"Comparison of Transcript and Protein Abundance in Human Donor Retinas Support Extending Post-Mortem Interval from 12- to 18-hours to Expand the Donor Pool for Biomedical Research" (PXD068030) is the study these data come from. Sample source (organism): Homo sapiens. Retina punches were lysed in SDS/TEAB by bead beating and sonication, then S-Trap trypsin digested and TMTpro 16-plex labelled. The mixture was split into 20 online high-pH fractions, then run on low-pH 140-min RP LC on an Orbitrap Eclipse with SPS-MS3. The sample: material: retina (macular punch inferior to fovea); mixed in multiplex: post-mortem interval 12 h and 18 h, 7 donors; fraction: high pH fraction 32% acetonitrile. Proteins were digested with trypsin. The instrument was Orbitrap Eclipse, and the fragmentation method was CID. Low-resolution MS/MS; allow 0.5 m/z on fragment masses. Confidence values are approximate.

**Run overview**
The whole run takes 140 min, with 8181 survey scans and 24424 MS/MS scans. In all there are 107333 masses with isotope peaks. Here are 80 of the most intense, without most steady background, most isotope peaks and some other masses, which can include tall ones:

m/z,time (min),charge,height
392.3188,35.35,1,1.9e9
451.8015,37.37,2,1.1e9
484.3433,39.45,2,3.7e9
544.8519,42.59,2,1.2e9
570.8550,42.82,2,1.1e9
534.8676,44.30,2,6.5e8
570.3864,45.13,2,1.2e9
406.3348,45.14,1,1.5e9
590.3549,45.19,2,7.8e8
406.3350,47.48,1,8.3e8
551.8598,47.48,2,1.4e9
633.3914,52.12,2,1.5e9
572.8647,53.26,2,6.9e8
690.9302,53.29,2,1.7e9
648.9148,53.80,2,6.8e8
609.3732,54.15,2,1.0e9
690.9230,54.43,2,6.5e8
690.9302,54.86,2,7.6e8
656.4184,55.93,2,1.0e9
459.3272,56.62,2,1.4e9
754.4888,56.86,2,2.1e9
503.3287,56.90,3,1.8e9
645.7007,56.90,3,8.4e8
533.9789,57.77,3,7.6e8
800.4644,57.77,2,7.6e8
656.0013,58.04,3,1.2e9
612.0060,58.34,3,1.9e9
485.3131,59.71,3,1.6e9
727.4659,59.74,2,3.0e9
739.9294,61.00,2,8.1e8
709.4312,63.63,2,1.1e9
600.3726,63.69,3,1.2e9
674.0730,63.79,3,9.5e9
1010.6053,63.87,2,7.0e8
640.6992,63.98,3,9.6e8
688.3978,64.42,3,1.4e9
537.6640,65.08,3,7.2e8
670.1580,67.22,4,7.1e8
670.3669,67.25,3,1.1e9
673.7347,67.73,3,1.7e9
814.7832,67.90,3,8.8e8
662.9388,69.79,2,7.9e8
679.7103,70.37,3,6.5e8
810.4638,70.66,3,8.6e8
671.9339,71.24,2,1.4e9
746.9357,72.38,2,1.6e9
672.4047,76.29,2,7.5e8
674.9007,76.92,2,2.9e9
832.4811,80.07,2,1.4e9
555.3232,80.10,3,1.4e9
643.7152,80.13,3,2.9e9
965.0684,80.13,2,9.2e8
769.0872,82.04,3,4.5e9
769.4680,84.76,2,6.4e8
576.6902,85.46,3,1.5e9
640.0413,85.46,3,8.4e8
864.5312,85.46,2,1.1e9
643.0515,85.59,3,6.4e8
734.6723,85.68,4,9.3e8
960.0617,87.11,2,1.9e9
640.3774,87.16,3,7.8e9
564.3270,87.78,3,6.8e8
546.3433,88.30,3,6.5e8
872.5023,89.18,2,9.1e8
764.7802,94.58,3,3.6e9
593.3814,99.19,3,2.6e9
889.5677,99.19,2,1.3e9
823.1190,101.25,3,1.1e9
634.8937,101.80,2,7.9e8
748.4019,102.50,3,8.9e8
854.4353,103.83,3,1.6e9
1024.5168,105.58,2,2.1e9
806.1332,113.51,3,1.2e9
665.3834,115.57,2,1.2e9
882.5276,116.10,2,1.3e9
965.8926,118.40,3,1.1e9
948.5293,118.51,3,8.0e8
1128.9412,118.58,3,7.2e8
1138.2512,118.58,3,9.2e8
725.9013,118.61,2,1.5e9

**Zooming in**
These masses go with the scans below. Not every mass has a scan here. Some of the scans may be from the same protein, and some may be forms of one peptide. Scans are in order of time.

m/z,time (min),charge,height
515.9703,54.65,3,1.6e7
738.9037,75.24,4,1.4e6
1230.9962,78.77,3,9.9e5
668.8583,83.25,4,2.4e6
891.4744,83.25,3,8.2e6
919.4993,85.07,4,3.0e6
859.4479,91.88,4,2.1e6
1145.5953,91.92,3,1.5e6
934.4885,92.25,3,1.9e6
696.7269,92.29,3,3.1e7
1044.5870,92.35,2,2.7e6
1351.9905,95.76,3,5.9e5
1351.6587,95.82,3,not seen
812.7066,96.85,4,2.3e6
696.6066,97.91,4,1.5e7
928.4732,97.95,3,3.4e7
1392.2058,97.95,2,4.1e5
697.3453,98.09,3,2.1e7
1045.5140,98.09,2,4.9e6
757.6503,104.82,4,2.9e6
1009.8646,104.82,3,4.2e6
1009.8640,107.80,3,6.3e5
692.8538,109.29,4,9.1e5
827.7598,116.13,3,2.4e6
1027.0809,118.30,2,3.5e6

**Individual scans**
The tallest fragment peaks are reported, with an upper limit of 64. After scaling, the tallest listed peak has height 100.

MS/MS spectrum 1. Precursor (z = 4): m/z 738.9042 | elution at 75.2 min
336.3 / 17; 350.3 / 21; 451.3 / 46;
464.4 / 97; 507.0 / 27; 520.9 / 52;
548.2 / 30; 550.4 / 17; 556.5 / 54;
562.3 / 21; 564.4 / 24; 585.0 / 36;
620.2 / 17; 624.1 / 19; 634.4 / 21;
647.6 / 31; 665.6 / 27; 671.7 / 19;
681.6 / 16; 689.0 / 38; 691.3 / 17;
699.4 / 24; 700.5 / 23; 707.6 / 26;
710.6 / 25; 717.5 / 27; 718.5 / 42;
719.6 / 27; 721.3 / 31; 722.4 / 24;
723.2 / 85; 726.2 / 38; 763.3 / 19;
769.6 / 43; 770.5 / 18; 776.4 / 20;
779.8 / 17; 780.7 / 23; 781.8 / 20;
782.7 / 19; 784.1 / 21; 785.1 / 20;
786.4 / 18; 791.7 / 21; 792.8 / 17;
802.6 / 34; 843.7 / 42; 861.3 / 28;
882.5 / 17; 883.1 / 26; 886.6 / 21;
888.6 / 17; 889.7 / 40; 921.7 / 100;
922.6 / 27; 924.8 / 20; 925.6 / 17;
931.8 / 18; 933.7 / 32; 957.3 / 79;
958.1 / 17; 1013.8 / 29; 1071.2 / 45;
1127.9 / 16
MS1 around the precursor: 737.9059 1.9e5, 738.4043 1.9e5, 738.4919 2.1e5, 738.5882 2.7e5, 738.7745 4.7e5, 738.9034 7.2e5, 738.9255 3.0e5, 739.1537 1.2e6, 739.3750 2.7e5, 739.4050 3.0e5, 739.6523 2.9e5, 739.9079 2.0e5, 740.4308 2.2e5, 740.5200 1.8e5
Peaks accounted for:
| m/z | ion |
|---|---|
| 350.3 | b3++ |
| 451.3 | y3+ |
| 464.4 | b5++ |
| 520.9 | b6++ |
| 548.2 | y4+ |
| 556.5 | b7++ |
| 562.3 | b2+ |
| 585.0 | b8++ |
| 634.4 | b9++ |
| 647.6 | y5+ |
| 699.4 | b3+ |
| 769.6 | b15+++ or y10++ |
| 776.4 | y6+ |
| 802.6 | b16+++ |
| 843.7 | y11++ |
| 921.7 | y13++ |
| 957.3 | y14++ |
| 1013.8 | y15++ |
| 1071.2 | y16++ |
| 1127.9 | y17++ |
Putative peptide: (+304.21)-WAHLDIAGVM(+15.99)TNK(+304.21)DEVPYLR
P(correct): 99%
Source protein: Cytosol aminopeptidase (LAP3, P28838)

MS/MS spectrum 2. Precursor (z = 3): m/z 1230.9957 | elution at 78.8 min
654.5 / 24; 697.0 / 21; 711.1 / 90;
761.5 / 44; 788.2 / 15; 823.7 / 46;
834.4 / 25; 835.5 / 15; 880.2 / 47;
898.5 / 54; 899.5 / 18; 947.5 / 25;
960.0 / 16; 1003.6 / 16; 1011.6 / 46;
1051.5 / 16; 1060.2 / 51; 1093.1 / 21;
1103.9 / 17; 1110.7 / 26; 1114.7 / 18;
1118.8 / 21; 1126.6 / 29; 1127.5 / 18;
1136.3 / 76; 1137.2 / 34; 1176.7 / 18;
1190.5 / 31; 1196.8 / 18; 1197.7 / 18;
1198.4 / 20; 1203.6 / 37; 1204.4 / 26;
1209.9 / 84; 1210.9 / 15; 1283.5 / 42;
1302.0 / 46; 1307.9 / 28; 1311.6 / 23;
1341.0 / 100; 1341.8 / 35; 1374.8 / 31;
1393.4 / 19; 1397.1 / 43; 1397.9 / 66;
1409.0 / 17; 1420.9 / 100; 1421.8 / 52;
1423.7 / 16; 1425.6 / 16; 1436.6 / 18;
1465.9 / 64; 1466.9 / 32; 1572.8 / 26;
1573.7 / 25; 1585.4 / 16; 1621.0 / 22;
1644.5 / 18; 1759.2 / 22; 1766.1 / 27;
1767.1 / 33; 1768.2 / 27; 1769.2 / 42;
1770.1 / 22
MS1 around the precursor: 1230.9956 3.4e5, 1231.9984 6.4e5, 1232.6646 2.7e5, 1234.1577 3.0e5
Peaks accounted for:
| m/z | ion |
|---|---|
| 654.5 | b6++ |
| 711.1 | b7++ |
| 761.5 | b4+ |
| 788.2 | b9++ |
| 823.7 | b10++ |
| 834.4 | y14-H2O++ |
| 880.2 | b11++ |
| 898.5 | y6+ |
| 899.5 | y6+ isotope |
| 960.0 | b12++ |
| 1003.6 | b13++ |
| 1011.6 | y7+ |
| 1060.2 | b14++ |
| 1110.7 | b15++ |
| 1126.6 | y8+ |
| 1127.5 | y8+ isotope |
| 1136.3 | y20++ |
| 1190.5 | b16++ |
| 1197.7 | y9+ |
| 1283.5 | b19++ |
| 1307.9 | b6+ |
| 1311.6 | y11+ |
| 1341.0 | b20++ |
| 1397.1 | b21++ |
| 1409.0 | y22++ |
| 1420.9 | b7+ |
| 1421.8 | b7+ isotope |
| 1425.6 | b22++ |
| 1465.9 | y23++ |
| 1572.8 | y13+ |
| 1573.7 | y13+ isotope |
| 1585.4 | b25++ |
| 1621.0 | b26++ |
| 1644.5 | y26++ |
| 1759.2 | b11+ |
Putative peptide: (+304.21)-VLEDNK(+304.21)LPGAIC(+57.02)SLTC(+57.02)GGADIGTAM(+15.99)AK(+304.21)
P(correct): 99%
Source protein: Alpha-aminoadipic semialdehyde dehydrogenase (ALDH7A1, P49419)

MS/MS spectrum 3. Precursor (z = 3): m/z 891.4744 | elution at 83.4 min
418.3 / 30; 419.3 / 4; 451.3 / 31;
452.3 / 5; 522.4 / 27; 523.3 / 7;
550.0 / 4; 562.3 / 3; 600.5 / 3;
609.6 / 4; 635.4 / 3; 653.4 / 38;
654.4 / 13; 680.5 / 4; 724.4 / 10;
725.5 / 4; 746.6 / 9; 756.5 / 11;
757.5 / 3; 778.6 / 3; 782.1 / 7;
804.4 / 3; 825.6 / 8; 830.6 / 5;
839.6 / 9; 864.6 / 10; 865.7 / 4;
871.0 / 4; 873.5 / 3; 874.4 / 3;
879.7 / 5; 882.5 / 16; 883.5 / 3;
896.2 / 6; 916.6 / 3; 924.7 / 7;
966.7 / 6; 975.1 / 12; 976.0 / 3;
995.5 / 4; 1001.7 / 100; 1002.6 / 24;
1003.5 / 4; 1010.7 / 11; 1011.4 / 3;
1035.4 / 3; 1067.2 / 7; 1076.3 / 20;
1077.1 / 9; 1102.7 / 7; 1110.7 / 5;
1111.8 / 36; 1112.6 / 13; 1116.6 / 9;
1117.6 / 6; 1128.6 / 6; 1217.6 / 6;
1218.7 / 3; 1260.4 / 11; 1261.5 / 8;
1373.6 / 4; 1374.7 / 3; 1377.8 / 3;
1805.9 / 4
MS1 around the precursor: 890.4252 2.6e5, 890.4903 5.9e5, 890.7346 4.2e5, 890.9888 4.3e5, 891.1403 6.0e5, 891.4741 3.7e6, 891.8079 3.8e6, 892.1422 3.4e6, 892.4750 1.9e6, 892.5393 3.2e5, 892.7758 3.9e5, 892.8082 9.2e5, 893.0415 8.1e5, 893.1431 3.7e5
Peaks accounted for:
| m/z | ion |
|---|---|
| 418.3 | b1+ |
| 419.3 | b1+ isotope |
| 451.3 | y1+ |
| 452.3 | y1+ isotope |
| 522.4 | y2+ |
| 523.3 | y2+ isotope |
| 635.4 | y3-H2O+ |
| 653.4 | y3+ |
| 654.4 | y3+ isotope |
| 680.5 | b10-H2O++ |
| 724.4 | y4+ |
| 725.5 | y4+ isotope |
| 746.6 | b12++ |
| 756.5 | b5+ |
| 757.5 | b5+ isotope |
| 782.1 | b13++ |
| 825.6 | y5+ |
| 839.6 | b14++ |
| 864.6 | y6-H2O+ |
| 865.7 | y6-H2O+ isotope |
| 882.5 | y6+ |
| 883.5 | y6+ isotope |
| 896.2 | b15++ |
| 916.6 | b6+ |
| 924.7 | b16++ |
| 975.1 | b17++ |
| 995.5 | y7+ |
| 1001.7 | b18-H2O++ |
| 1010.7 | b18++ |
| 1076.3 | b19++ |
| 1102.7 | b20-H2O++ |
| 1110.7 | y8+ |
| 1111.8 | b20++ |
| 1116.6 | b8+ |
| 1117.6 | b8+ isotope |
| 1217.6 | b9+ |
| 1218.7 | b9+ isotope |
| 1377.8 | b10+ |
Putative peptide: (+304.21)-LPGAIC(+57.02)SLTC(+57.02)GGADIGTAMAK(+304.21)
P(correct): 99%
Source protein: Alpha-aminoadipic semialdehyde dehydrogenase (ALDH7A1, P49419)

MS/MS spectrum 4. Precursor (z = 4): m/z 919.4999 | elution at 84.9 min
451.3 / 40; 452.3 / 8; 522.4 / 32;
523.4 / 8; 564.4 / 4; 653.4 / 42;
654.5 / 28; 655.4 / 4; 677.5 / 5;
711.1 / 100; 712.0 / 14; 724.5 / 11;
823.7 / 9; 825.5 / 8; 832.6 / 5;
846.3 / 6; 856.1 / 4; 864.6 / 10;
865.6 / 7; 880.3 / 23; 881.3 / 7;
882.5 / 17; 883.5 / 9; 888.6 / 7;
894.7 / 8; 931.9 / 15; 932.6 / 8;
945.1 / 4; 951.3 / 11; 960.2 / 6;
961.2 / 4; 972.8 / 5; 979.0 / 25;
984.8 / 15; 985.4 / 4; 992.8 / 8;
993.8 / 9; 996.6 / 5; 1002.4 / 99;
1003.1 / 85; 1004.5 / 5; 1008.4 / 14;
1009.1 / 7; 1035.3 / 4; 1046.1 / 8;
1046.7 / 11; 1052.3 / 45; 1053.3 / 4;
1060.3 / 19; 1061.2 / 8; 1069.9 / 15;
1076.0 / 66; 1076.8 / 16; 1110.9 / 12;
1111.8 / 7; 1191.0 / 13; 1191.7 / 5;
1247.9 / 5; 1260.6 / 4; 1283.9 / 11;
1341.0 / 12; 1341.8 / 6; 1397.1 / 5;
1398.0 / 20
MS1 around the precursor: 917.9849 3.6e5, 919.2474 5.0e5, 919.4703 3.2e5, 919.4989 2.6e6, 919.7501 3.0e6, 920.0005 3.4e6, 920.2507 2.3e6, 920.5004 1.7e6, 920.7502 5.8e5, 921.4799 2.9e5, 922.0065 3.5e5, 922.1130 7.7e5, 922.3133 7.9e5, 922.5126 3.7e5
Compared with scan 2, this peptide measures about 15.99 Da lighter. Shared peaks include scan 2's b7++, b10++, b11++, b12++, b14++, b15++, b16++ and b20++. Moved by the same mass: that scan's y6+ to 882.5.
Peaks accounted for:
| m/z | ion |
|---|---|
| 451.3 | y1+ |
| 452.3 | y1+ isotope |
| 522.4 | y2+ |
| 523.4 | y2+ isotope |
| 653.4 | y3+ |
| 711.1 | b7++ |
| 724.5 | y4+ |
| 823.7 | b10++ |
| 825.5 | y5+ |
| 864.6 | y6-H2O+ |
| 880.3 | b11++ |
| 882.5 | y6+ |
| 883.5 | y6+ isotope |
| 960.2 | b12++ |
| 1003.1 | b13++ |
| 1060.3 | b14++ |
| 1110.9 | b15++ |
| 1191.0 | b16++ |
| 1247.9 | b18++ |
| 1341.0 | b20++ |
Putative peptide: (+304.21)-VLEDNK(+304.21)LPGAIC(+57.02)SLTC(+57.02)GGADIGTAMAK(+304.21)
P(correct): 99%
Source protein: Alpha-aminoadipic semialdehyde dehydrogenase (ALDH7A1, P49419)

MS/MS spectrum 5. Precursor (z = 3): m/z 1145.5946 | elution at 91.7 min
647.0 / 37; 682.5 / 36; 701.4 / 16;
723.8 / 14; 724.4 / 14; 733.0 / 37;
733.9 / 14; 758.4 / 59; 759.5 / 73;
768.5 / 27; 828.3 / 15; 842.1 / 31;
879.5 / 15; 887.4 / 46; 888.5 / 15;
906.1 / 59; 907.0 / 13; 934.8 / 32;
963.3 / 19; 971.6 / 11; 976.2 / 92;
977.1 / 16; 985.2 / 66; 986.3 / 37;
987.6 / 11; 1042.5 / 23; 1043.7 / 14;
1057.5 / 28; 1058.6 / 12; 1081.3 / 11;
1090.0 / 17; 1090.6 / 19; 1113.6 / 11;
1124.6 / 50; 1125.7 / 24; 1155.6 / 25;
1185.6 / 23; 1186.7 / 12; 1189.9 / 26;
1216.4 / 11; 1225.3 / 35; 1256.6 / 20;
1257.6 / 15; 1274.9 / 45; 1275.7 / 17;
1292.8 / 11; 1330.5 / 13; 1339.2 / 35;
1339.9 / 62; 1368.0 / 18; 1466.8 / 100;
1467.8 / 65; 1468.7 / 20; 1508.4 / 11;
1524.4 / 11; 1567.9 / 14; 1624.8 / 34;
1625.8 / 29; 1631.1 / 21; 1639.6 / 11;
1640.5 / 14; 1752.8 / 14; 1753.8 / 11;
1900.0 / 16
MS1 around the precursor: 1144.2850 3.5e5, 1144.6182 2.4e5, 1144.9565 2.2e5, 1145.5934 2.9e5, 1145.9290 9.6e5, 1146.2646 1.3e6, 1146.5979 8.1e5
Peaks accounted for:
| m/z | ion |
|---|---|
| 647.0 | b8++ |
| 682.5 | b9++ |
| 701.4 | y6+ |
| 733.0 | b10++ |
| 758.4 | y7+ |
| 768.5 | b11++ |
| 842.1 | b12++ |
| 879.5 | b5+ |
| 887.4 | y8+ |
| 888.5 | y8+ isotope |
| 906.1 | b13++ |
| 934.8 | b14++ |
| 976.2 | b15-H2O++ |
| 985.2 | b15++ |
| 1042.5 | b6+ |
| 1043.7 | b6+ isotope |
| 1057.5 | y10+ |
| 1058.6 | y10+ isotope |
| 1081.3 | b17-H2O++ |
| 1090.0 | b17++ |
| 1155.6 | b7+ |
| 1185.6 | y11+ |
| 1186.7 | y11+ isotope |
| 1189.9 | b19++ |
| 1225.3 | b20++ |
| 1256.6 | y12+ |
| 1257.6 | y12+ isotope |
| 1274.9 | b21++ |
| 1292.8 | b8+ |
| 1339.2 | b22++ |
| 1368.0 | b23++ |
| 1466.8 | y14+ |
| 1467.8 | y14+ isotope |
| 1508.4 | y28++ |
| 1524.4 | b26++ |
| 1567.9 | y15+ |
| 1624.8 | y16+ |
| 1625.8 | y16+ isotope |
| 1631.1 | b28++ |
| 1752.8 | y17+ |
| 1753.8 | y17+ isotope |
| 1900.0 | y18+ |
Putative peptide: (+304.21)-DVVFNYLHATAFQGTPLAQAVEGPSENVR
P(correct): 99%
Source protein: Cytochrome b-c1 complex subunit 1, mitochondrial (UQCRC1, P31930)

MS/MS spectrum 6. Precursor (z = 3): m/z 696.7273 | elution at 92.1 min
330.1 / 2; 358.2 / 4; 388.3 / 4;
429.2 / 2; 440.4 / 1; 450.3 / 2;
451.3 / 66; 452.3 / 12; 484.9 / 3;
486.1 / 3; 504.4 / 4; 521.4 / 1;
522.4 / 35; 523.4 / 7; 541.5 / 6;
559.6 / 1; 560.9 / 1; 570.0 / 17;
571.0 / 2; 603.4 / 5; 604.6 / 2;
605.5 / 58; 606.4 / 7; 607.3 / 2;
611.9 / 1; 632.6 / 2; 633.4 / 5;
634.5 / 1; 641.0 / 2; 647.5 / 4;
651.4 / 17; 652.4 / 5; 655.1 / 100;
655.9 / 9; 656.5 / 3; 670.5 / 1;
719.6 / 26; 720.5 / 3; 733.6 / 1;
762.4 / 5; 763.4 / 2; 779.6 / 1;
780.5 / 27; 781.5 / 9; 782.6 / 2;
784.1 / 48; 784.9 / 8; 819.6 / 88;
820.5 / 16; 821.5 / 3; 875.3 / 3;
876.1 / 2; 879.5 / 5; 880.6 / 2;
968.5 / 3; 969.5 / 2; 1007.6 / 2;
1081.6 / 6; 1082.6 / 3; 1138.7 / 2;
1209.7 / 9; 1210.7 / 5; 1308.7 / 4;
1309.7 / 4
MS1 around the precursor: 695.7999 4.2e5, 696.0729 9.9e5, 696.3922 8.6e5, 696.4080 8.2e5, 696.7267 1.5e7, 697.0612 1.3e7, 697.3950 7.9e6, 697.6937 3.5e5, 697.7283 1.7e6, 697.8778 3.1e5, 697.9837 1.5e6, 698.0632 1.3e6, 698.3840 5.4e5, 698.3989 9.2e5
Peaks accounted for:
| m/z | ion |
|---|---|
| 451.3 | y1+ |
| 452.3 | y1+ isotope |
| 522.4 | y2+ |
| 523.4 | y2+ isotope |
| 541.5 | b7++ |
| 570.0 | b8++ |
| 603.4 | b3+ |
| 604.6 | b3+ isotope |
| 605.5 | b9++ |
| 633.4 | y3-H2O+ |
| 634.5 | y3-H2O+ isotope |
| 651.4 | y3+ |
| 652.4 | y3+ isotope |
| 655.1 | b10++ |
| 719.6 | b11++ |
| 762.4 | y4-H2O+ |
| 763.4 | y4-H2O+ isotope |
| 780.5 | y4+ |
| 781.5 | y4+ isotope |
| 784.1 | b12++ |
| 819.6 | b13++ |
| 879.5 | y5+ |
| 880.6 | y5+ isotope |
| 968.5 | b6+ |
| 969.5 | b6+ isotope |
| 1007.6 | y7+ |
| 1081.6 | b7+ |
| 1082.6 | b7+ isotope |
| 1138.7 | b8+ |
| 1209.7 | b9+ |
| 1210.7 | b9+ isotope |
| 1308.7 | b10+ |
| 1309.7 | b10+ isotope |
Putative peptide: (+304.21)-QAVSMFLGAVEEAK(+304.21)
P(correct): 99%
Source protein: Alpha-aminoadipic semialdehyde dehydrogenase (ALDH7A1, P49419)

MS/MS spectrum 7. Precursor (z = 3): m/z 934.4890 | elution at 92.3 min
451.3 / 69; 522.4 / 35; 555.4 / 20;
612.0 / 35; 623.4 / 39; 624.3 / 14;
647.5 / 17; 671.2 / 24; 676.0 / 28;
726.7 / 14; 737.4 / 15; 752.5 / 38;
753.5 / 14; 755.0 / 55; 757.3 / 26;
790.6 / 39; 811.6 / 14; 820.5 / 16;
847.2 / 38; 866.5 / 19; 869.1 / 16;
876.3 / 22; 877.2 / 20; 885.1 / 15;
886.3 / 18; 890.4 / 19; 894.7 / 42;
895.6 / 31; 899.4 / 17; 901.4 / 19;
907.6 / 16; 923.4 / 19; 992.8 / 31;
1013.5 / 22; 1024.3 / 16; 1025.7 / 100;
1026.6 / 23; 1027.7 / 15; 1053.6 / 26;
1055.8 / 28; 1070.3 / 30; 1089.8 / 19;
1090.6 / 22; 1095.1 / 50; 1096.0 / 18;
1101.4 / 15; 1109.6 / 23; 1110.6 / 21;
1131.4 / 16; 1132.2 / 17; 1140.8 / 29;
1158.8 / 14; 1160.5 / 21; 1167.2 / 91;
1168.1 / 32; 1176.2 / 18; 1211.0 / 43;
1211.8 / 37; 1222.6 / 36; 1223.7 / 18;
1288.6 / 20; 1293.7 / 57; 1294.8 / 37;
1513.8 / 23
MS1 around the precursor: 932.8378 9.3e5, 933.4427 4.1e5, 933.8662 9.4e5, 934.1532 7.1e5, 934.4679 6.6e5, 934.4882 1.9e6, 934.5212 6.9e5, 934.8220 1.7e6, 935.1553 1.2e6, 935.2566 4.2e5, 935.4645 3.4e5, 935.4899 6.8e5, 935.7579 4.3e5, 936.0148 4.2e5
Peaks accounted for:
| m/z | ion |
|---|---|
| 451.3 | y1+ |
| 522.4 | y2+ |
| 612.0 | b8++ |
| 623.4 | y3+ |
| 624.3 | y3+ isotope |
| 647.5 | b9++ |
| 676.0 | b10++ |
| 726.7 | y9++ |
| 737.4 | b4+ |
| 752.5 | y4+ |
| 753.5 | y4+ isotope |
| 755.0 | y10++ |
| 790.6 | y11++ |
| 847.2 | y12++ |
| 866.5 | b5+ |
| 894.7 | b13++ |
| 899.4 | y5+ |
| 923.4 | b6+ |
| 1013.5 | y6+ |
| 1025.7 | b15++ |
| 1109.6 | b7+ |
| 1110.6 | b7+ isotope |
| 1140.8 | b17++ |
| 1160.5 | y7+ |
| 1167.2 | b18-H2O++ |
| 1176.2 | b18++ |
| 1222.6 | b8+ |
| 1223.7 | b8+ isotope |
| 1288.6 | y8+ |
| 1293.7 | b9+ |
| 1294.8 | b9+ isotope |
| 1513.8 | b11+ |
Putative peptide: (+304.21)-VLGYEGWLAGYQM(+15.99)NFETAK(+304.21)
P(correct): 99%
Source protein: Non-selective voltage-gated ion channel VDAC1 (VDAC1, P21796)

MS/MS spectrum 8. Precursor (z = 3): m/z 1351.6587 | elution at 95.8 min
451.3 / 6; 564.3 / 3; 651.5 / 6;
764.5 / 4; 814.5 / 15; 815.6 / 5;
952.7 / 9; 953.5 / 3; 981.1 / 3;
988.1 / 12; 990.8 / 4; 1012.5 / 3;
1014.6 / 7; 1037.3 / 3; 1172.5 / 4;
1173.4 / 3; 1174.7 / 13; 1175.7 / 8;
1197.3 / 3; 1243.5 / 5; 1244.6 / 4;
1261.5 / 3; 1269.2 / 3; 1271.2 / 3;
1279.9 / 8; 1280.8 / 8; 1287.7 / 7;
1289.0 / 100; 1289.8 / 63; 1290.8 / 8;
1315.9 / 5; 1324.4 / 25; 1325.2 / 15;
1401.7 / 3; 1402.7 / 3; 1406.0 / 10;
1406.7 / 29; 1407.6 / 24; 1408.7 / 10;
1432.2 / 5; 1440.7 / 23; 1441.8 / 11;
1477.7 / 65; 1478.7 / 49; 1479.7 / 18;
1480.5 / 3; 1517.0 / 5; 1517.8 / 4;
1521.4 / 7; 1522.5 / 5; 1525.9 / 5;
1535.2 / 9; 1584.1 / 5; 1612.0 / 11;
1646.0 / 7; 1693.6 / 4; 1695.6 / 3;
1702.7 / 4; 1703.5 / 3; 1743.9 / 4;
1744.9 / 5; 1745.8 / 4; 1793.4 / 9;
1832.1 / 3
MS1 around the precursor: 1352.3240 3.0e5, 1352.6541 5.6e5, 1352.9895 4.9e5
Peaks accounted for:
| m/z | ion |
|---|---|
| 564.3 | y2+ |
| 651.5 | y3+ |
| 764.5 | b4+ |
| 814.5 | y4+ |
| 952.7 | y14++ |
| 988.1 | y15++ |
| 1012.5 | b6+ |
| 1014.6 | y6+ |
| 1172.5 | b7+ |
| 1173.4 | b7+ isotope |
| 1174.7 | y7+ |
| 1175.7 | y7+ isotope |
| 1243.5 | b8+ |
| 1244.6 | b8+ isotope |
| 1269.2 | b21++ |
| 1279.9 | y21-H2O++ |
| 1287.7 | y8+ |
| 1289.0 | y21++ |
| 1324.4 | y22++ |
| 1401.7 | y9+ |
| 1402.7 | y9+ isotope |
| 1406.0 | y23++ |
| 1406.7 | b9+ |
| 1407.6 | b9+ isotope |
| 1477.7 | b10+ |
| 1478.7 | b10+ isotope |
| 1521.4 | y25++ |
| 1612.0 | y11-H2O+ or b27-NH3++ |
| 1743.9 | y13+ |
| 1744.9 | y13+ isotope |
Putative peptide: (+304.21)-SSWVM(+15.99)TC(+57.02)AYAPSGNFVAC(+57.02)GGLDNIC(+57.02)SIYSLK(+304.21)
P(correct): 99%
Source protein: Guanine nucleotide-binding protein G(I)/G(S)/G(T) subunit beta-2 (GNB2, P62879)

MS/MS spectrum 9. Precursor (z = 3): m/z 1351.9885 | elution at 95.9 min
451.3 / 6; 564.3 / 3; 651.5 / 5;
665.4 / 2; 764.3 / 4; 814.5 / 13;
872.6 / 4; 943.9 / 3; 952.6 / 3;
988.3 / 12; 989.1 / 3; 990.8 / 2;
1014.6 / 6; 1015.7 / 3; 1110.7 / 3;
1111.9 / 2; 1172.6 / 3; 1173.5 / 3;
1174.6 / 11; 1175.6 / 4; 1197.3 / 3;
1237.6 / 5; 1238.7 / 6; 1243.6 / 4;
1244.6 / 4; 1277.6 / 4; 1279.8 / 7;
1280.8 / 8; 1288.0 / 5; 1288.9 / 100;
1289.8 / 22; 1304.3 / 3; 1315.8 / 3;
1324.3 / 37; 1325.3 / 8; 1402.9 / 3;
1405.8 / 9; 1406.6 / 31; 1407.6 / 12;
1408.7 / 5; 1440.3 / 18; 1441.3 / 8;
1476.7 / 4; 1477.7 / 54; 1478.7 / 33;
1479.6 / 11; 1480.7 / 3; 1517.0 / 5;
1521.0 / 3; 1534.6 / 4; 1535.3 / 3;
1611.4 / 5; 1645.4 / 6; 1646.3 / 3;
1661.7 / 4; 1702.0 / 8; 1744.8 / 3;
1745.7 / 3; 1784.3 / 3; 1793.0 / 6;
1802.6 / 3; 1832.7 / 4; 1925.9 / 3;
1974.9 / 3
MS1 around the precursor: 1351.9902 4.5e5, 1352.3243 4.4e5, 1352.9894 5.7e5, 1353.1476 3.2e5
Peaks accounted for:
| m/z | ion |
|---|---|
| 564.3 | y2+ |
| 651.5 | y3+ |
| 665.4 | b3+ |
| 764.3 | b4+ |
| 814.5 | y4+ |
| 872.6 | y13++ |
| 952.6 | y14++ |
| 988.3 | y15++ |
| 1014.6 | y6+ |
| 1015.7 | y6+ isotope |
| 1172.6 | b7+ |
| 1174.6 | y7+ |
| 1175.6 | y7+ isotope |
| 1243.6 | b8+ |
| 1244.6 | b8+ isotope |
| 1288.9 | y21++ |
| 1324.3 | y22++ |
| 1405.8 | y23++ |
| 1406.6 | b9+ |
| 1407.6 | b9+ isotope |
| 1440.3 | b24++ |
| 1477.7 | b10+ |
| 1478.7 | b10+ isotope |
| 1611.4 | b27-H2O++ |
| 1645.4 | y27++ |
| 1661.7 | b12+ |
| 1702.0 | b28++ |
| 1793.0 | b30-H2O++ |
| 1832.7 | b14+ |
| 1974.9 | y15+ |
Putative peptide: (+304.21)-SSWVM(+15.99)TC(+57.02)AYAPSGNFVAC(+57.02)GGLDNIC(+57.02)SIYSLK(+304.21) with an M+1 precursor
P(correct): 85%
Source protein: Guanine nucleotide-binding protein G(I)/G(S)/G(T) subunit beta-2 (GNB2, P62879)

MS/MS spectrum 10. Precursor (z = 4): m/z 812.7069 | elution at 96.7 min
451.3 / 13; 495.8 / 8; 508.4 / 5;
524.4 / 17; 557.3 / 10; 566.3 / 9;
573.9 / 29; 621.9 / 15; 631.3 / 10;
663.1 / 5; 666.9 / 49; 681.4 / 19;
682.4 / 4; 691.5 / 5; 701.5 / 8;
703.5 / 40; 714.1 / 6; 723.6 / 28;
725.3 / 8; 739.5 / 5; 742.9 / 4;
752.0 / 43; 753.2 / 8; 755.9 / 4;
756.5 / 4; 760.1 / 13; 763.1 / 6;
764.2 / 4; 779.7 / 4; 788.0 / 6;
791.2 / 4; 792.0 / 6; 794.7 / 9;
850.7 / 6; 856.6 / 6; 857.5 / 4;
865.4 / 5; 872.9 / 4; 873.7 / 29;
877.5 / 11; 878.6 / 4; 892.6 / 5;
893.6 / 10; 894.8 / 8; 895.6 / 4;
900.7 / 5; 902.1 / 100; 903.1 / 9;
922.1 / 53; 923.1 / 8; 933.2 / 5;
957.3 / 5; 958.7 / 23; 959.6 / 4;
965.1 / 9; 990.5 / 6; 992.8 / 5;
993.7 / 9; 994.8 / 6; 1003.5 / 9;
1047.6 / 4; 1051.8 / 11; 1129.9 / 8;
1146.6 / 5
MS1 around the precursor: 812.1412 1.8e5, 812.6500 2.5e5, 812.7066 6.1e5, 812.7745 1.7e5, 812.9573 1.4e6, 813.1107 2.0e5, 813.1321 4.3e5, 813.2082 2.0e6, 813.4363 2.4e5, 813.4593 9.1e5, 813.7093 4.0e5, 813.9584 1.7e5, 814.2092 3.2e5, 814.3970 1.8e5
Peaks accounted for:
| m/z | ion |
|---|---|
| 451.3 | y1+ |
| 557.3 | y4++ |
| 566.3 | y2+ |
| 621.9 | y5++ |
| 666.9 | b10++ |
| 681.4 | y3+ |
| 682.4 | y3+ isotope |
| 691.5 | b4+ |
| 701.5 | y13+++ |
| 703.5 | y6++ |
| 723.6 | b11++ |
| 752.0 | b12++ |
| 760.1 | y7++ |
| 873.7 | y9++ |
| 877.5 | b5+ |
| 878.6 | b5+ isotope |
| 902.1 | y10++ |
| 922.1 | b15++ |
| 958.7 | y11++ |
| 990.5 | b6+ |
| 1003.5 | b16++ |
| 1047.6 | b7+ |
| 1051.8 | y13++ |
| 1129.9 | y15++ |
| 1146.6 | b8+ |
Putative peptide: (+304.21)-GTDLWLGVDALGLNIYEK(+304.21)DDK(+304.21)
P(correct): 99%
Source protein: Ezrin (EZR, P15311)

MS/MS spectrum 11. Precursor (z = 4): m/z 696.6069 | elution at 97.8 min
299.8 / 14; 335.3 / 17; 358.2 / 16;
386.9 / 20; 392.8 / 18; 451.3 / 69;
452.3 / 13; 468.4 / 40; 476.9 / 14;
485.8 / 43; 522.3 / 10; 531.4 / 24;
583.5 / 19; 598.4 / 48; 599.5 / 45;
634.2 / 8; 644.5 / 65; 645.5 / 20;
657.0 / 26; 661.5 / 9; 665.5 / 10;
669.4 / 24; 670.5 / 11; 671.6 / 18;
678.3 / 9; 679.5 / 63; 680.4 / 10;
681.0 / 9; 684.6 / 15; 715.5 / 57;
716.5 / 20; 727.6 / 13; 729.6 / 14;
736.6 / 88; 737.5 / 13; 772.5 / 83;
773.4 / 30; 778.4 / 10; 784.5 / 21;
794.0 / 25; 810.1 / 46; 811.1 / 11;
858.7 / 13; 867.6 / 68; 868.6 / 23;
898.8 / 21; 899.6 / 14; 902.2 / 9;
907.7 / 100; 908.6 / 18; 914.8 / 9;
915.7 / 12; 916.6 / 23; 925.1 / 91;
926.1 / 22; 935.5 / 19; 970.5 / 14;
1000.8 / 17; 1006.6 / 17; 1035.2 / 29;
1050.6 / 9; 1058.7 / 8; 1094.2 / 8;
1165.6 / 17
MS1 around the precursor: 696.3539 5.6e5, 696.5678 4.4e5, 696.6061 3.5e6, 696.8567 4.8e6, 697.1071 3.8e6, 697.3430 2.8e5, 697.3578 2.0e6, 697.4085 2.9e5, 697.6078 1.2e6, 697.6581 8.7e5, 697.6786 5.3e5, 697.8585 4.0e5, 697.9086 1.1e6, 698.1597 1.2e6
Peaks accounted for:
| m/z | ion |
|---|---|
| 299.8 | y2++ |
| 335.3 | y3++ |
| 392.8 | y4++ |
| 451.3 | y1+ |
| 452.3 | y1+ isotope |
| 468.4 | b6++ |
| 485.8 | y5++ |
| 531.4 | b2+ |
| 598.4 | y2+ |
| 644.5 | b3+ |
| 645.5 | b3+ isotope |
| 657.0 | b9++ |
| 669.4 | y3+ |
| 670.5 | y3+ isotope |
| 679.5 | y8++ |
| 715.5 | b4+ |
| 716.5 | b4+ isotope |
| 736.6 | y9++ |
| 772.5 | b5+ |
| 773.4 | b5+ isotope |
| 784.5 | y4+ |
| 794.0 | b11++ |
| 810.1 | y10++ |
| 867.6 | y11++ |
| 907.7 | b13++ |
| 925.1 | y12++ |
| 935.5 | b6+ |
| 970.5 | y5+ |
| 1000.8 | b14++ |
| 1006.6 | y13++ |
| 1035.2 | y14++ |
| 1050.6 | b7+ |
| 1165.6 | b8+ |
Putative peptide: (+304.21)-LLLAGYDDFNC(+57.02)NIWDAM(+15.99)K(+304.21)
P(correct): 99%
Source protein: Guanine nucleotide-binding protein G(I)/G(S)/G(T) subunit beta-2 (GNB2, P62879)

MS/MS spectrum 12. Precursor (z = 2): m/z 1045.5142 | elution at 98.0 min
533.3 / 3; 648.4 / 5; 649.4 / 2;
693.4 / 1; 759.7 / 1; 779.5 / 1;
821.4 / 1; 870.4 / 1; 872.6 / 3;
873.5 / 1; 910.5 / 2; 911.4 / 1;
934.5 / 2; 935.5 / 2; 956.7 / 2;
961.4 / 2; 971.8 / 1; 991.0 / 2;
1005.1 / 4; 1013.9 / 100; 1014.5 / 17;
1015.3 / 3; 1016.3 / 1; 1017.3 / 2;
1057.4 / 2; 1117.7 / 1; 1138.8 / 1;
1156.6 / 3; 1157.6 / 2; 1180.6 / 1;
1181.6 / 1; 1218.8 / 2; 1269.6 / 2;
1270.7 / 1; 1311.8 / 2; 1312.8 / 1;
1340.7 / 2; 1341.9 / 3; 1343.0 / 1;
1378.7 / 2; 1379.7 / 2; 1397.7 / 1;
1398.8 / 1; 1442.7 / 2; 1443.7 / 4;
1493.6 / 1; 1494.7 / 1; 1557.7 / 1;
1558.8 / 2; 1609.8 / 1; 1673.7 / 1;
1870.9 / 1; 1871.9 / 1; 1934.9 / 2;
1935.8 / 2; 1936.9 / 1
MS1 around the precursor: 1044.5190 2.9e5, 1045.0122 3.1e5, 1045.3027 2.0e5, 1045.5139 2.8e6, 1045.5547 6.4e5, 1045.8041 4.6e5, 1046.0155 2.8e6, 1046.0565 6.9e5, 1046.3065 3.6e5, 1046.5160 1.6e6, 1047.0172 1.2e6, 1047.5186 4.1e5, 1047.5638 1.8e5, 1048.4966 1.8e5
Peaks accounted for:
| m/z | ion |
|---|---|
| 533.3 | b2+ |
| 648.4 | b3+ |
| 649.4 | b3+ isotope |
| 821.4 | y6+ |
| 910.5 | b5+ |
| 911.4 | b5+ isotope |
| 1156.6 | b7+ |
| 1157.6 | b7+ isotope |
| 1397.7 | b9+ |
| 1398.8 | b9+ isotope |
| 1442.7 | y11+ |
Putative peptide: (+304.21)-IDDMMFVLQGQWM(+15.99)R
P(correct): 90%
Source protein: Cytochrome b-c1 complex subunit 1, mitochondrial (UQCRC1, P31930)

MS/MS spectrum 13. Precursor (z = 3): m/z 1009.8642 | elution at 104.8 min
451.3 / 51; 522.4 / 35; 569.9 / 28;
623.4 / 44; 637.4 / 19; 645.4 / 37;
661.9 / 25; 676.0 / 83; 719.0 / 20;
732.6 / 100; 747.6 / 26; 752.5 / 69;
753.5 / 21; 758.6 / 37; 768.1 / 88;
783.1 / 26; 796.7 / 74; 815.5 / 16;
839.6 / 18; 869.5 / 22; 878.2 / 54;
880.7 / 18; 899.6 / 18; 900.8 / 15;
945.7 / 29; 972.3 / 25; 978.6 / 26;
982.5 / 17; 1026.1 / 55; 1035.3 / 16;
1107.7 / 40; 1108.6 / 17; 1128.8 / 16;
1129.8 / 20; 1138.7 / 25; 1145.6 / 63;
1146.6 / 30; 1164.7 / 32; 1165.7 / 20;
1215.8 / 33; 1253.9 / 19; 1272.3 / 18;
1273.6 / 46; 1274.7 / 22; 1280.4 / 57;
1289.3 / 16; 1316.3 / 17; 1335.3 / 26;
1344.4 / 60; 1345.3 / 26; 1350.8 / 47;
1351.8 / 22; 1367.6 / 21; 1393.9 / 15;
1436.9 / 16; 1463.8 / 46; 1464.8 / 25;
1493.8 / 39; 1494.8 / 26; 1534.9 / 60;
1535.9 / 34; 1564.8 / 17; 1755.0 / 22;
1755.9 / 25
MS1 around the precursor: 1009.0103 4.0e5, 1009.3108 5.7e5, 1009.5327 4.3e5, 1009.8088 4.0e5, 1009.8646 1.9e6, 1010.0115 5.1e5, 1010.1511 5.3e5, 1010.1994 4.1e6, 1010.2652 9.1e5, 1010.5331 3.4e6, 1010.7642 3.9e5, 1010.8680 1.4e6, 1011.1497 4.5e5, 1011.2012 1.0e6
Compared with scan 7, this peptide measures about 226.13 Da heavier. Shared peaks include scan 7's y1+, y2+, y3+, y4+ and y5+. Shifted by that mass, divided by the ion's charge: scan 7's b15++ to 1138.7 (b18++ here), b17++ to 1253.9 (b20++ here), y9++ to 839.6 (y12++ here).
Peaks accounted for:
| m/z | ion |
|---|---|
| 451.3 | y1+ |
| 522.4 | y2+ |
| 623.4 | y3+ |
| 637.4 | y8++ |
| 645.4 | b4+ |
| 676.0 | b10++ |
| 719.0 | y9++ |
| 732.6 | b11++ |
| 747.6 | y10++ |
| 752.5 | y4+ |
| 753.5 | y4+ isotope |
| 758.6 | b5+ |
| 768.1 | b12++ |
| 783.1 | y11++ |
| 796.7 | b13++ |
| 815.5 | b6+ |
| 839.6 | y12++ |
| 878.2 | b14++ |
| 899.6 | y5+ |
| 978.6 | b7+ |
| 1107.7 | b8+ |
| 1108.6 | b8+ isotope |
| 1129.8 | b18-H2O++ |
| 1138.7 | b18++ |
| 1145.6 | y7+ |
| 1146.6 | y7+ isotope |
| 1164.7 | b9+ |
| 1165.7 | b9+ isotope |
| 1253.9 | b20++ |
| 1273.6 | y8+ |
| 1274.7 | y8+ isotope |
| 1280.4 | b21-H2O++ |
| 1289.3 | b21++ or y20-H2O++ |
| 1350.8 | b10+ |
| 1351.8 | b10+ isotope |
| 1436.9 | y9+ |
| 1463.8 | b11+ |
| 1464.8 | b11+ isotope |
| 1493.8 | y10+ |
| 1494.8 | y10+ isotope |
| 1534.9 | b12+ |
| 1535.9 | b12+ isotope |
| 1564.8 | y11+ |
| 1755.0 | b14+ |
| 1755.9 | b14+ isotope |
Putative peptide: (+304.21)-GALVLGYEGWLAGYQMN(+0.98)FETAK(+304.21)
P(correct): 95%
Source protein: Non-selective voltage-gated ion channel VDAC1 (VDAC1, P21796)

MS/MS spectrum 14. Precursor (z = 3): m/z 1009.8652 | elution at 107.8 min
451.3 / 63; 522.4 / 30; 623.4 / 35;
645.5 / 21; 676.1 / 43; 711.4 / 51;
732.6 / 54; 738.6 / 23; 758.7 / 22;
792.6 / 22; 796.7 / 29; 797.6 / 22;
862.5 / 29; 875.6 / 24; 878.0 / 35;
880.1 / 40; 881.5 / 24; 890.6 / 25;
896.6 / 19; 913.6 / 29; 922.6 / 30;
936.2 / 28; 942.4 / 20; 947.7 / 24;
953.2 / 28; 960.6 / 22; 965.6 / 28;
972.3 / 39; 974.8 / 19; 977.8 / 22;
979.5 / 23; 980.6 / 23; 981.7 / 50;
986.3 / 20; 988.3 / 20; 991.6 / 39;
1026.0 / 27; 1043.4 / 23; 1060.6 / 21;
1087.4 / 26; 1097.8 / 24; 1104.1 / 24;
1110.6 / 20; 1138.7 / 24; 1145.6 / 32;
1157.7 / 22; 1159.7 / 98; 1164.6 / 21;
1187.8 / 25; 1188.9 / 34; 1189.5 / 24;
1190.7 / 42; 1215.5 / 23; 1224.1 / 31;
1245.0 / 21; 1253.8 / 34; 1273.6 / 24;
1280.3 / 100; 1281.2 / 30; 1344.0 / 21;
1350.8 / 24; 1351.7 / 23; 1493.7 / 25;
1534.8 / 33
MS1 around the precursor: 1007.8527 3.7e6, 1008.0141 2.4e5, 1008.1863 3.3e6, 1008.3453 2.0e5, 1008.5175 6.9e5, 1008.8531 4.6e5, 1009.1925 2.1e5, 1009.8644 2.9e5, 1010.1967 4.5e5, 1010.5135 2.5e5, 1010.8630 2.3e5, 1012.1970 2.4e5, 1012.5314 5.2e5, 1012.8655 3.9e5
Same precursor as scan 13, but 3 min later. Recurring here: that scan's b18++, b20++, y1+, y2+, y3+, y7+, y8+ and y10+.
Peaks accounted for:
| m/z | ion |
|---|---|
| 451.3 | y1+ |
| 522.4 | y2+ |
| 623.4 | y3+ |
| 645.5 | b4+ |
| 732.6 | b11++ |
| 796.7 | b13++ |
| 878.0 | b14++ |
| 881.5 | y5-H2O+ |
| 960.6 | b7-H2O+ |
| 1138.7 | b18++ |
| 1145.6 | y7+ |
| 1164.6 | b9+ |
| 1253.8 | b20++ |
| 1273.6 | y8+ |
| 1280.3 | b21-H2O++ |
| 1350.8 | b10+ |
| 1351.7 | b10+ isotope |
| 1493.7 | y10+ |
| 1534.8 | b12+ |
Putative peptide: (+304.21)-GALVLGYEGWLAGYQMN(+0.98)FETAK(+304.21)
P(correct): 90%
Could also be: (+304.21)-GALVLGYEGWLAGYQ(+0.98)MNFETAK(+304.21), probability 5%
The fragments leave the site open.
Source protein: Non-selective voltage-gated ion channel VDAC1 (VDAC1, P21796)

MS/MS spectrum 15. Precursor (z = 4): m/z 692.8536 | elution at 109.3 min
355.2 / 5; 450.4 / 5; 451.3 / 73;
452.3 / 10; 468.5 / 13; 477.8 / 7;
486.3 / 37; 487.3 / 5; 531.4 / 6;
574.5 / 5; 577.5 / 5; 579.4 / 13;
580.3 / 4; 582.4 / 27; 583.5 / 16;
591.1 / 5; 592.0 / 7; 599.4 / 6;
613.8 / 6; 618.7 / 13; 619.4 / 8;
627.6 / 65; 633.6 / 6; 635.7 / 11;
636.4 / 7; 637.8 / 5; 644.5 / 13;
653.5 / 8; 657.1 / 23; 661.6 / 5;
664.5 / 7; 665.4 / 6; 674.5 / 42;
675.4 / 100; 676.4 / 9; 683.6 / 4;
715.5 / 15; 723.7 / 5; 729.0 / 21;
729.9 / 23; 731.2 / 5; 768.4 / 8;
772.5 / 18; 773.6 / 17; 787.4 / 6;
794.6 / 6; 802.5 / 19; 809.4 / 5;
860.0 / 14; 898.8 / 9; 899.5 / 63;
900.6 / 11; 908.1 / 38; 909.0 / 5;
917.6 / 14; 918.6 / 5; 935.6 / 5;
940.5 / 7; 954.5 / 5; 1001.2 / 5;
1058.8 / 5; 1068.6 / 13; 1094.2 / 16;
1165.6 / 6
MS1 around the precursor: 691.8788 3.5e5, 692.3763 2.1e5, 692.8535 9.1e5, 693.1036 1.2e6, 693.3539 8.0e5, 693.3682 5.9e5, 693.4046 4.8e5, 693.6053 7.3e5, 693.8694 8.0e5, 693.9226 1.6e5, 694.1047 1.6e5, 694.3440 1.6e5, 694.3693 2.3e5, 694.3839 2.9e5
Relative to scan 11, this peptide measures about 15.01 Da lighter. Recurring here: that scan's b4+, b5+, b6+, b6++, b8+, b9++, b13++ and y1+. Moved by the same mass, divided by the ion's charge: that scan's y9++ to 729.0, y10++ to 802.5, y11++ to 860.0.
Peaks accounted for:
| m/z | ion |
|---|---|
| 451.3 | y1+ |
| 452.3 | y1+ isotope |
| 468.5 | b6++ |
| 477.8 | y5++ |
| 531.4 | b2+ |
| 582.4 | y2+ |
| 636.4 | y3-NH3+ |
| 644.5 | b3+ |
| 653.5 | y3+ |
| 657.1 | b9++ |
| 715.5 | b4+ |
| 729.0 | y9++ |
| 768.4 | y4+ |
| 772.5 | b5+ |
| 794.6 | b11++ |
| 802.5 | y10++ |
| 860.0 | y11++ |
| 908.1 | b13++ |
| 917.6 | y12++ or b6-H2O+ |
| 935.6 | b6+ |
| 954.5 | y5+ |
| 1094.2 | b16++ |
| 1165.6 | b8+ |
Putative peptide: (+304.21)-LLLAGYDDFN(+0.98)C(+57.02)NIWDAMK(+304.21)
P(correct): 75%
Could also be: (+304.21)-LLLAGYDDFNC(+57.02)N(+0.98)IWDAMK(+304.21), probability 25%
The fragments leave the site open.
Source protein: Guanine nucleotide-binding protein G(I)/G(S)/G(T) subunit beta-2 (GNB2, P62879)

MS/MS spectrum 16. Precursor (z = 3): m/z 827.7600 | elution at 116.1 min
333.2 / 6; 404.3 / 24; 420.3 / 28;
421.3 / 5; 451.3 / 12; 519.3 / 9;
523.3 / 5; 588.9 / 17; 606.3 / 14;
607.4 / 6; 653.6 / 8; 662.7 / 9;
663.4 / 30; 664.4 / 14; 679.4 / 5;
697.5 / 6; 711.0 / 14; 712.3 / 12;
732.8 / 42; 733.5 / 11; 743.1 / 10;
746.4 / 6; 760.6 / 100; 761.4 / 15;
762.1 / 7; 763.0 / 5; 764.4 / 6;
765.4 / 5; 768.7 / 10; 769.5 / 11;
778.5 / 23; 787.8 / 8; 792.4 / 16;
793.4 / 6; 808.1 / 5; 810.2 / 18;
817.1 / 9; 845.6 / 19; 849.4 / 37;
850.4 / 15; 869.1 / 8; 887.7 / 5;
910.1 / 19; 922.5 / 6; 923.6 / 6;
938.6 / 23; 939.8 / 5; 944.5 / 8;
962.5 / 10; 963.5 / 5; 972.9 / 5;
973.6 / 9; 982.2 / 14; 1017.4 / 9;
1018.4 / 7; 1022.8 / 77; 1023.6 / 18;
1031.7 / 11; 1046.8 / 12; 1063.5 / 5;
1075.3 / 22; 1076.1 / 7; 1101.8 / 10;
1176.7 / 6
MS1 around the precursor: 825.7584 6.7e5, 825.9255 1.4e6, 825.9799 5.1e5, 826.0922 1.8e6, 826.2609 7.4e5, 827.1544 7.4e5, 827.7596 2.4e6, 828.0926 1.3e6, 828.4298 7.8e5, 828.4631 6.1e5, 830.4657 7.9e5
Peaks accounted for:
| m/z | ion |
|---|---|
| 333.2 | y3+ |
| 404.3 | b1+ |
| 420.3 | y4+ |
| 421.3 | y4+ isotope |
| 519.3 | y5+ |
| 588.9 | y12++ |
| 606.3 | y6+ |
| 607.4 | y6+ isotope |
| 653.6 | y13++ |
| 663.4 | y7+ |
| 664.4 | y7+ isotope |
| 711.0 | b10++ |
| 746.4 | a4+ |
| 760.6 | b11++ |
| 792.4 | y8+ |
| 793.4 | y8+ isotope |
| 808.1 | b12-H2O++ |
| 817.1 | b12++ |
| 849.4 | y9+ |
| 850.4 | y9+ isotope |
| 910.1 | b14++ |
| 938.6 | b15++ |
| 944.5 | y10-H2O+ |
| 962.5 | y10+ |
| 963.5 | y10+ isotope |
| 982.2 | b16++ or y19-H2O++ |
| 1022.8 | b17-H2O++ |
| 1031.7 | b17++ |
| 1063.5 | b7+ |
| 1075.3 | b18++ |
| 1101.8 | b19-H2O++ |
Putative peptide: (+304.21)-VPC(+57.02)LASMIEDVLGEGSVSASR
P(correct): 99%
Source protein: Eukaryotic translation initiation factor 4E transporter (EIF4ENIF1, Q9NRA8)

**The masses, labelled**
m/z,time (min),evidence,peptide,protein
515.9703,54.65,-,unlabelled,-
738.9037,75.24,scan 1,(+304.21)-WAHLDIAGVM(+15.99)TNK(+304.21)DEVPYLR,LAP3
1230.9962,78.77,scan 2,(+304.21)-VLEDNK(+304.21)LPGAIC(+57.02)SLTC(+57.02)GGADIGTAM(+15.99)AK(+304.21),ALDH7A1
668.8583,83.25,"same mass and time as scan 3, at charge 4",(+304.21)-LPGAIC(+57.02)SLTC(+57.02)GGADIGTAMAK(+304.21),ALDH7A1
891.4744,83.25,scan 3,(+304.21)-LPGAIC(+57.02)SLTC(+57.02)GGADIGTAMAK(+304.21),ALDH7A1
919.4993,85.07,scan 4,(+304.21)-VLEDNK(+304.21)LPGAIC(+57.02)SLTC(+57.02)GGADIGTAMAK(+304.21),ALDH7A1
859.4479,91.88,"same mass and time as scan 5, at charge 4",(+304.21)-DVVFNYLHATAFQGTPLAQAVEGPSENVR,UQCRC1
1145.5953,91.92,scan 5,(+304.21)-DVVFNYLHATAFQGTPLAQAVEGPSENVR,UQCRC1
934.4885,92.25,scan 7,(+304.21)-VLGYEGWLAGYQM(+15.99)NFETAK(+304.21),VDAC1
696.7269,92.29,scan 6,(+304.21)-QAVSMFLGAVEEAK(+304.21),ALDH7A1
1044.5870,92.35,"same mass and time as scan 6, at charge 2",(+304.21)-QAVSMFLGAVEEAK(+304.21),ALDH7A1
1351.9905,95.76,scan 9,(+304.21)-SSWVM(+15.99)TC(+57.02)AYAPSGNFVAC(+57.02)GGLDNIC(+57.02)SIYSLK(+304.21) with an M+1 precursor,GNB2
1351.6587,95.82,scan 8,(+304.21)-SSWVM(+15.99)TC(+57.02)AYAPSGNFVAC(+57.02)GGLDNIC(+57.02)SIYSLK(+304.21),GNB2
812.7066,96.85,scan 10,(+304.21)-GTDLWLGVDALGLNIYEK(+304.21)DDK(+304.21),EZR
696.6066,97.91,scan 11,(+304.21)-LLLAGYDDFNC(+57.02)NIWDAM(+15.99)K(+304.21),GNB2
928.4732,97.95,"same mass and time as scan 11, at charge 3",(+304.21)-LLLAGYDDFNC(+57.02)NIWDAM(+15.99)K(+304.21),GNB2
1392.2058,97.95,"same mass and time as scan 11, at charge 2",(+304.21)-LLLAGYDDFNC(+57.02)NIWDAM(+15.99)K(+304.21),GNB2
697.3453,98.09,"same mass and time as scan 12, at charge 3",(+304.21)-IDDMMFVLQGQWM(+15.99)R,UQCRC1
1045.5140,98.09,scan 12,(+304.21)-IDDMMFVLQGQWM(+15.99)R,UQCRC1
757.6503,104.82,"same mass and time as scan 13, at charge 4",(+304.21)-GALVLGYEGWLAGYQMN(+0.98)FETAK(+304.21),VDAC1
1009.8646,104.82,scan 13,(+304.21)-GALVLGYEGWLAGYQMN(+0.98)FETAK(+304.21),VDAC1
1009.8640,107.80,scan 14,(+304.21)-GALVLGYEGWLAGYQMN(+0.98)FETAK(+304.21) (site uncertain),VDAC1
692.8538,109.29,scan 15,(+304.21)-LLLAGYDDFN(+0.98)C(+57.02)NIWDAMK(+304.21) (site uncertain),GNB2
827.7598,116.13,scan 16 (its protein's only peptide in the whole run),(+304.21)-VPC(+57.02)LASMIEDVLGEGSVSASR,EIF4ENIF1 (rests on one peptide)
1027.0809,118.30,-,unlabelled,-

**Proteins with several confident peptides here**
- Scans 2, 3, 4 and 6: 3 peptides of Alpha-aminoadipic semialdehyde dehydrogenase (ALDH7A1, P49419). These scans cover residues 237-263 and 376-389 of its 539 residues.
- Scans 5 and 12: 2 peptides of Cytochrome b-c1 complex subunit 1, mitochondrial (UQCRC1, P31930). These scans cover residues 181-209 and 365-378 of its 480 residues.
- Scans 7, 13 and 14: 2 peptides of Non-selective voltage-gated ion channel VDAC1 (VDAC1, P21796). These scans cover residues 140-161 of its 283 residues.
- Scans 8, 9, 11 and 15: 2 peptides of Guanine nucleotide-binding protein G(I)/G(S)/G(T) subunit beta-2 (GNB2, P62879). These scans cover residues 97-127 and 284-301 of its 340 residues.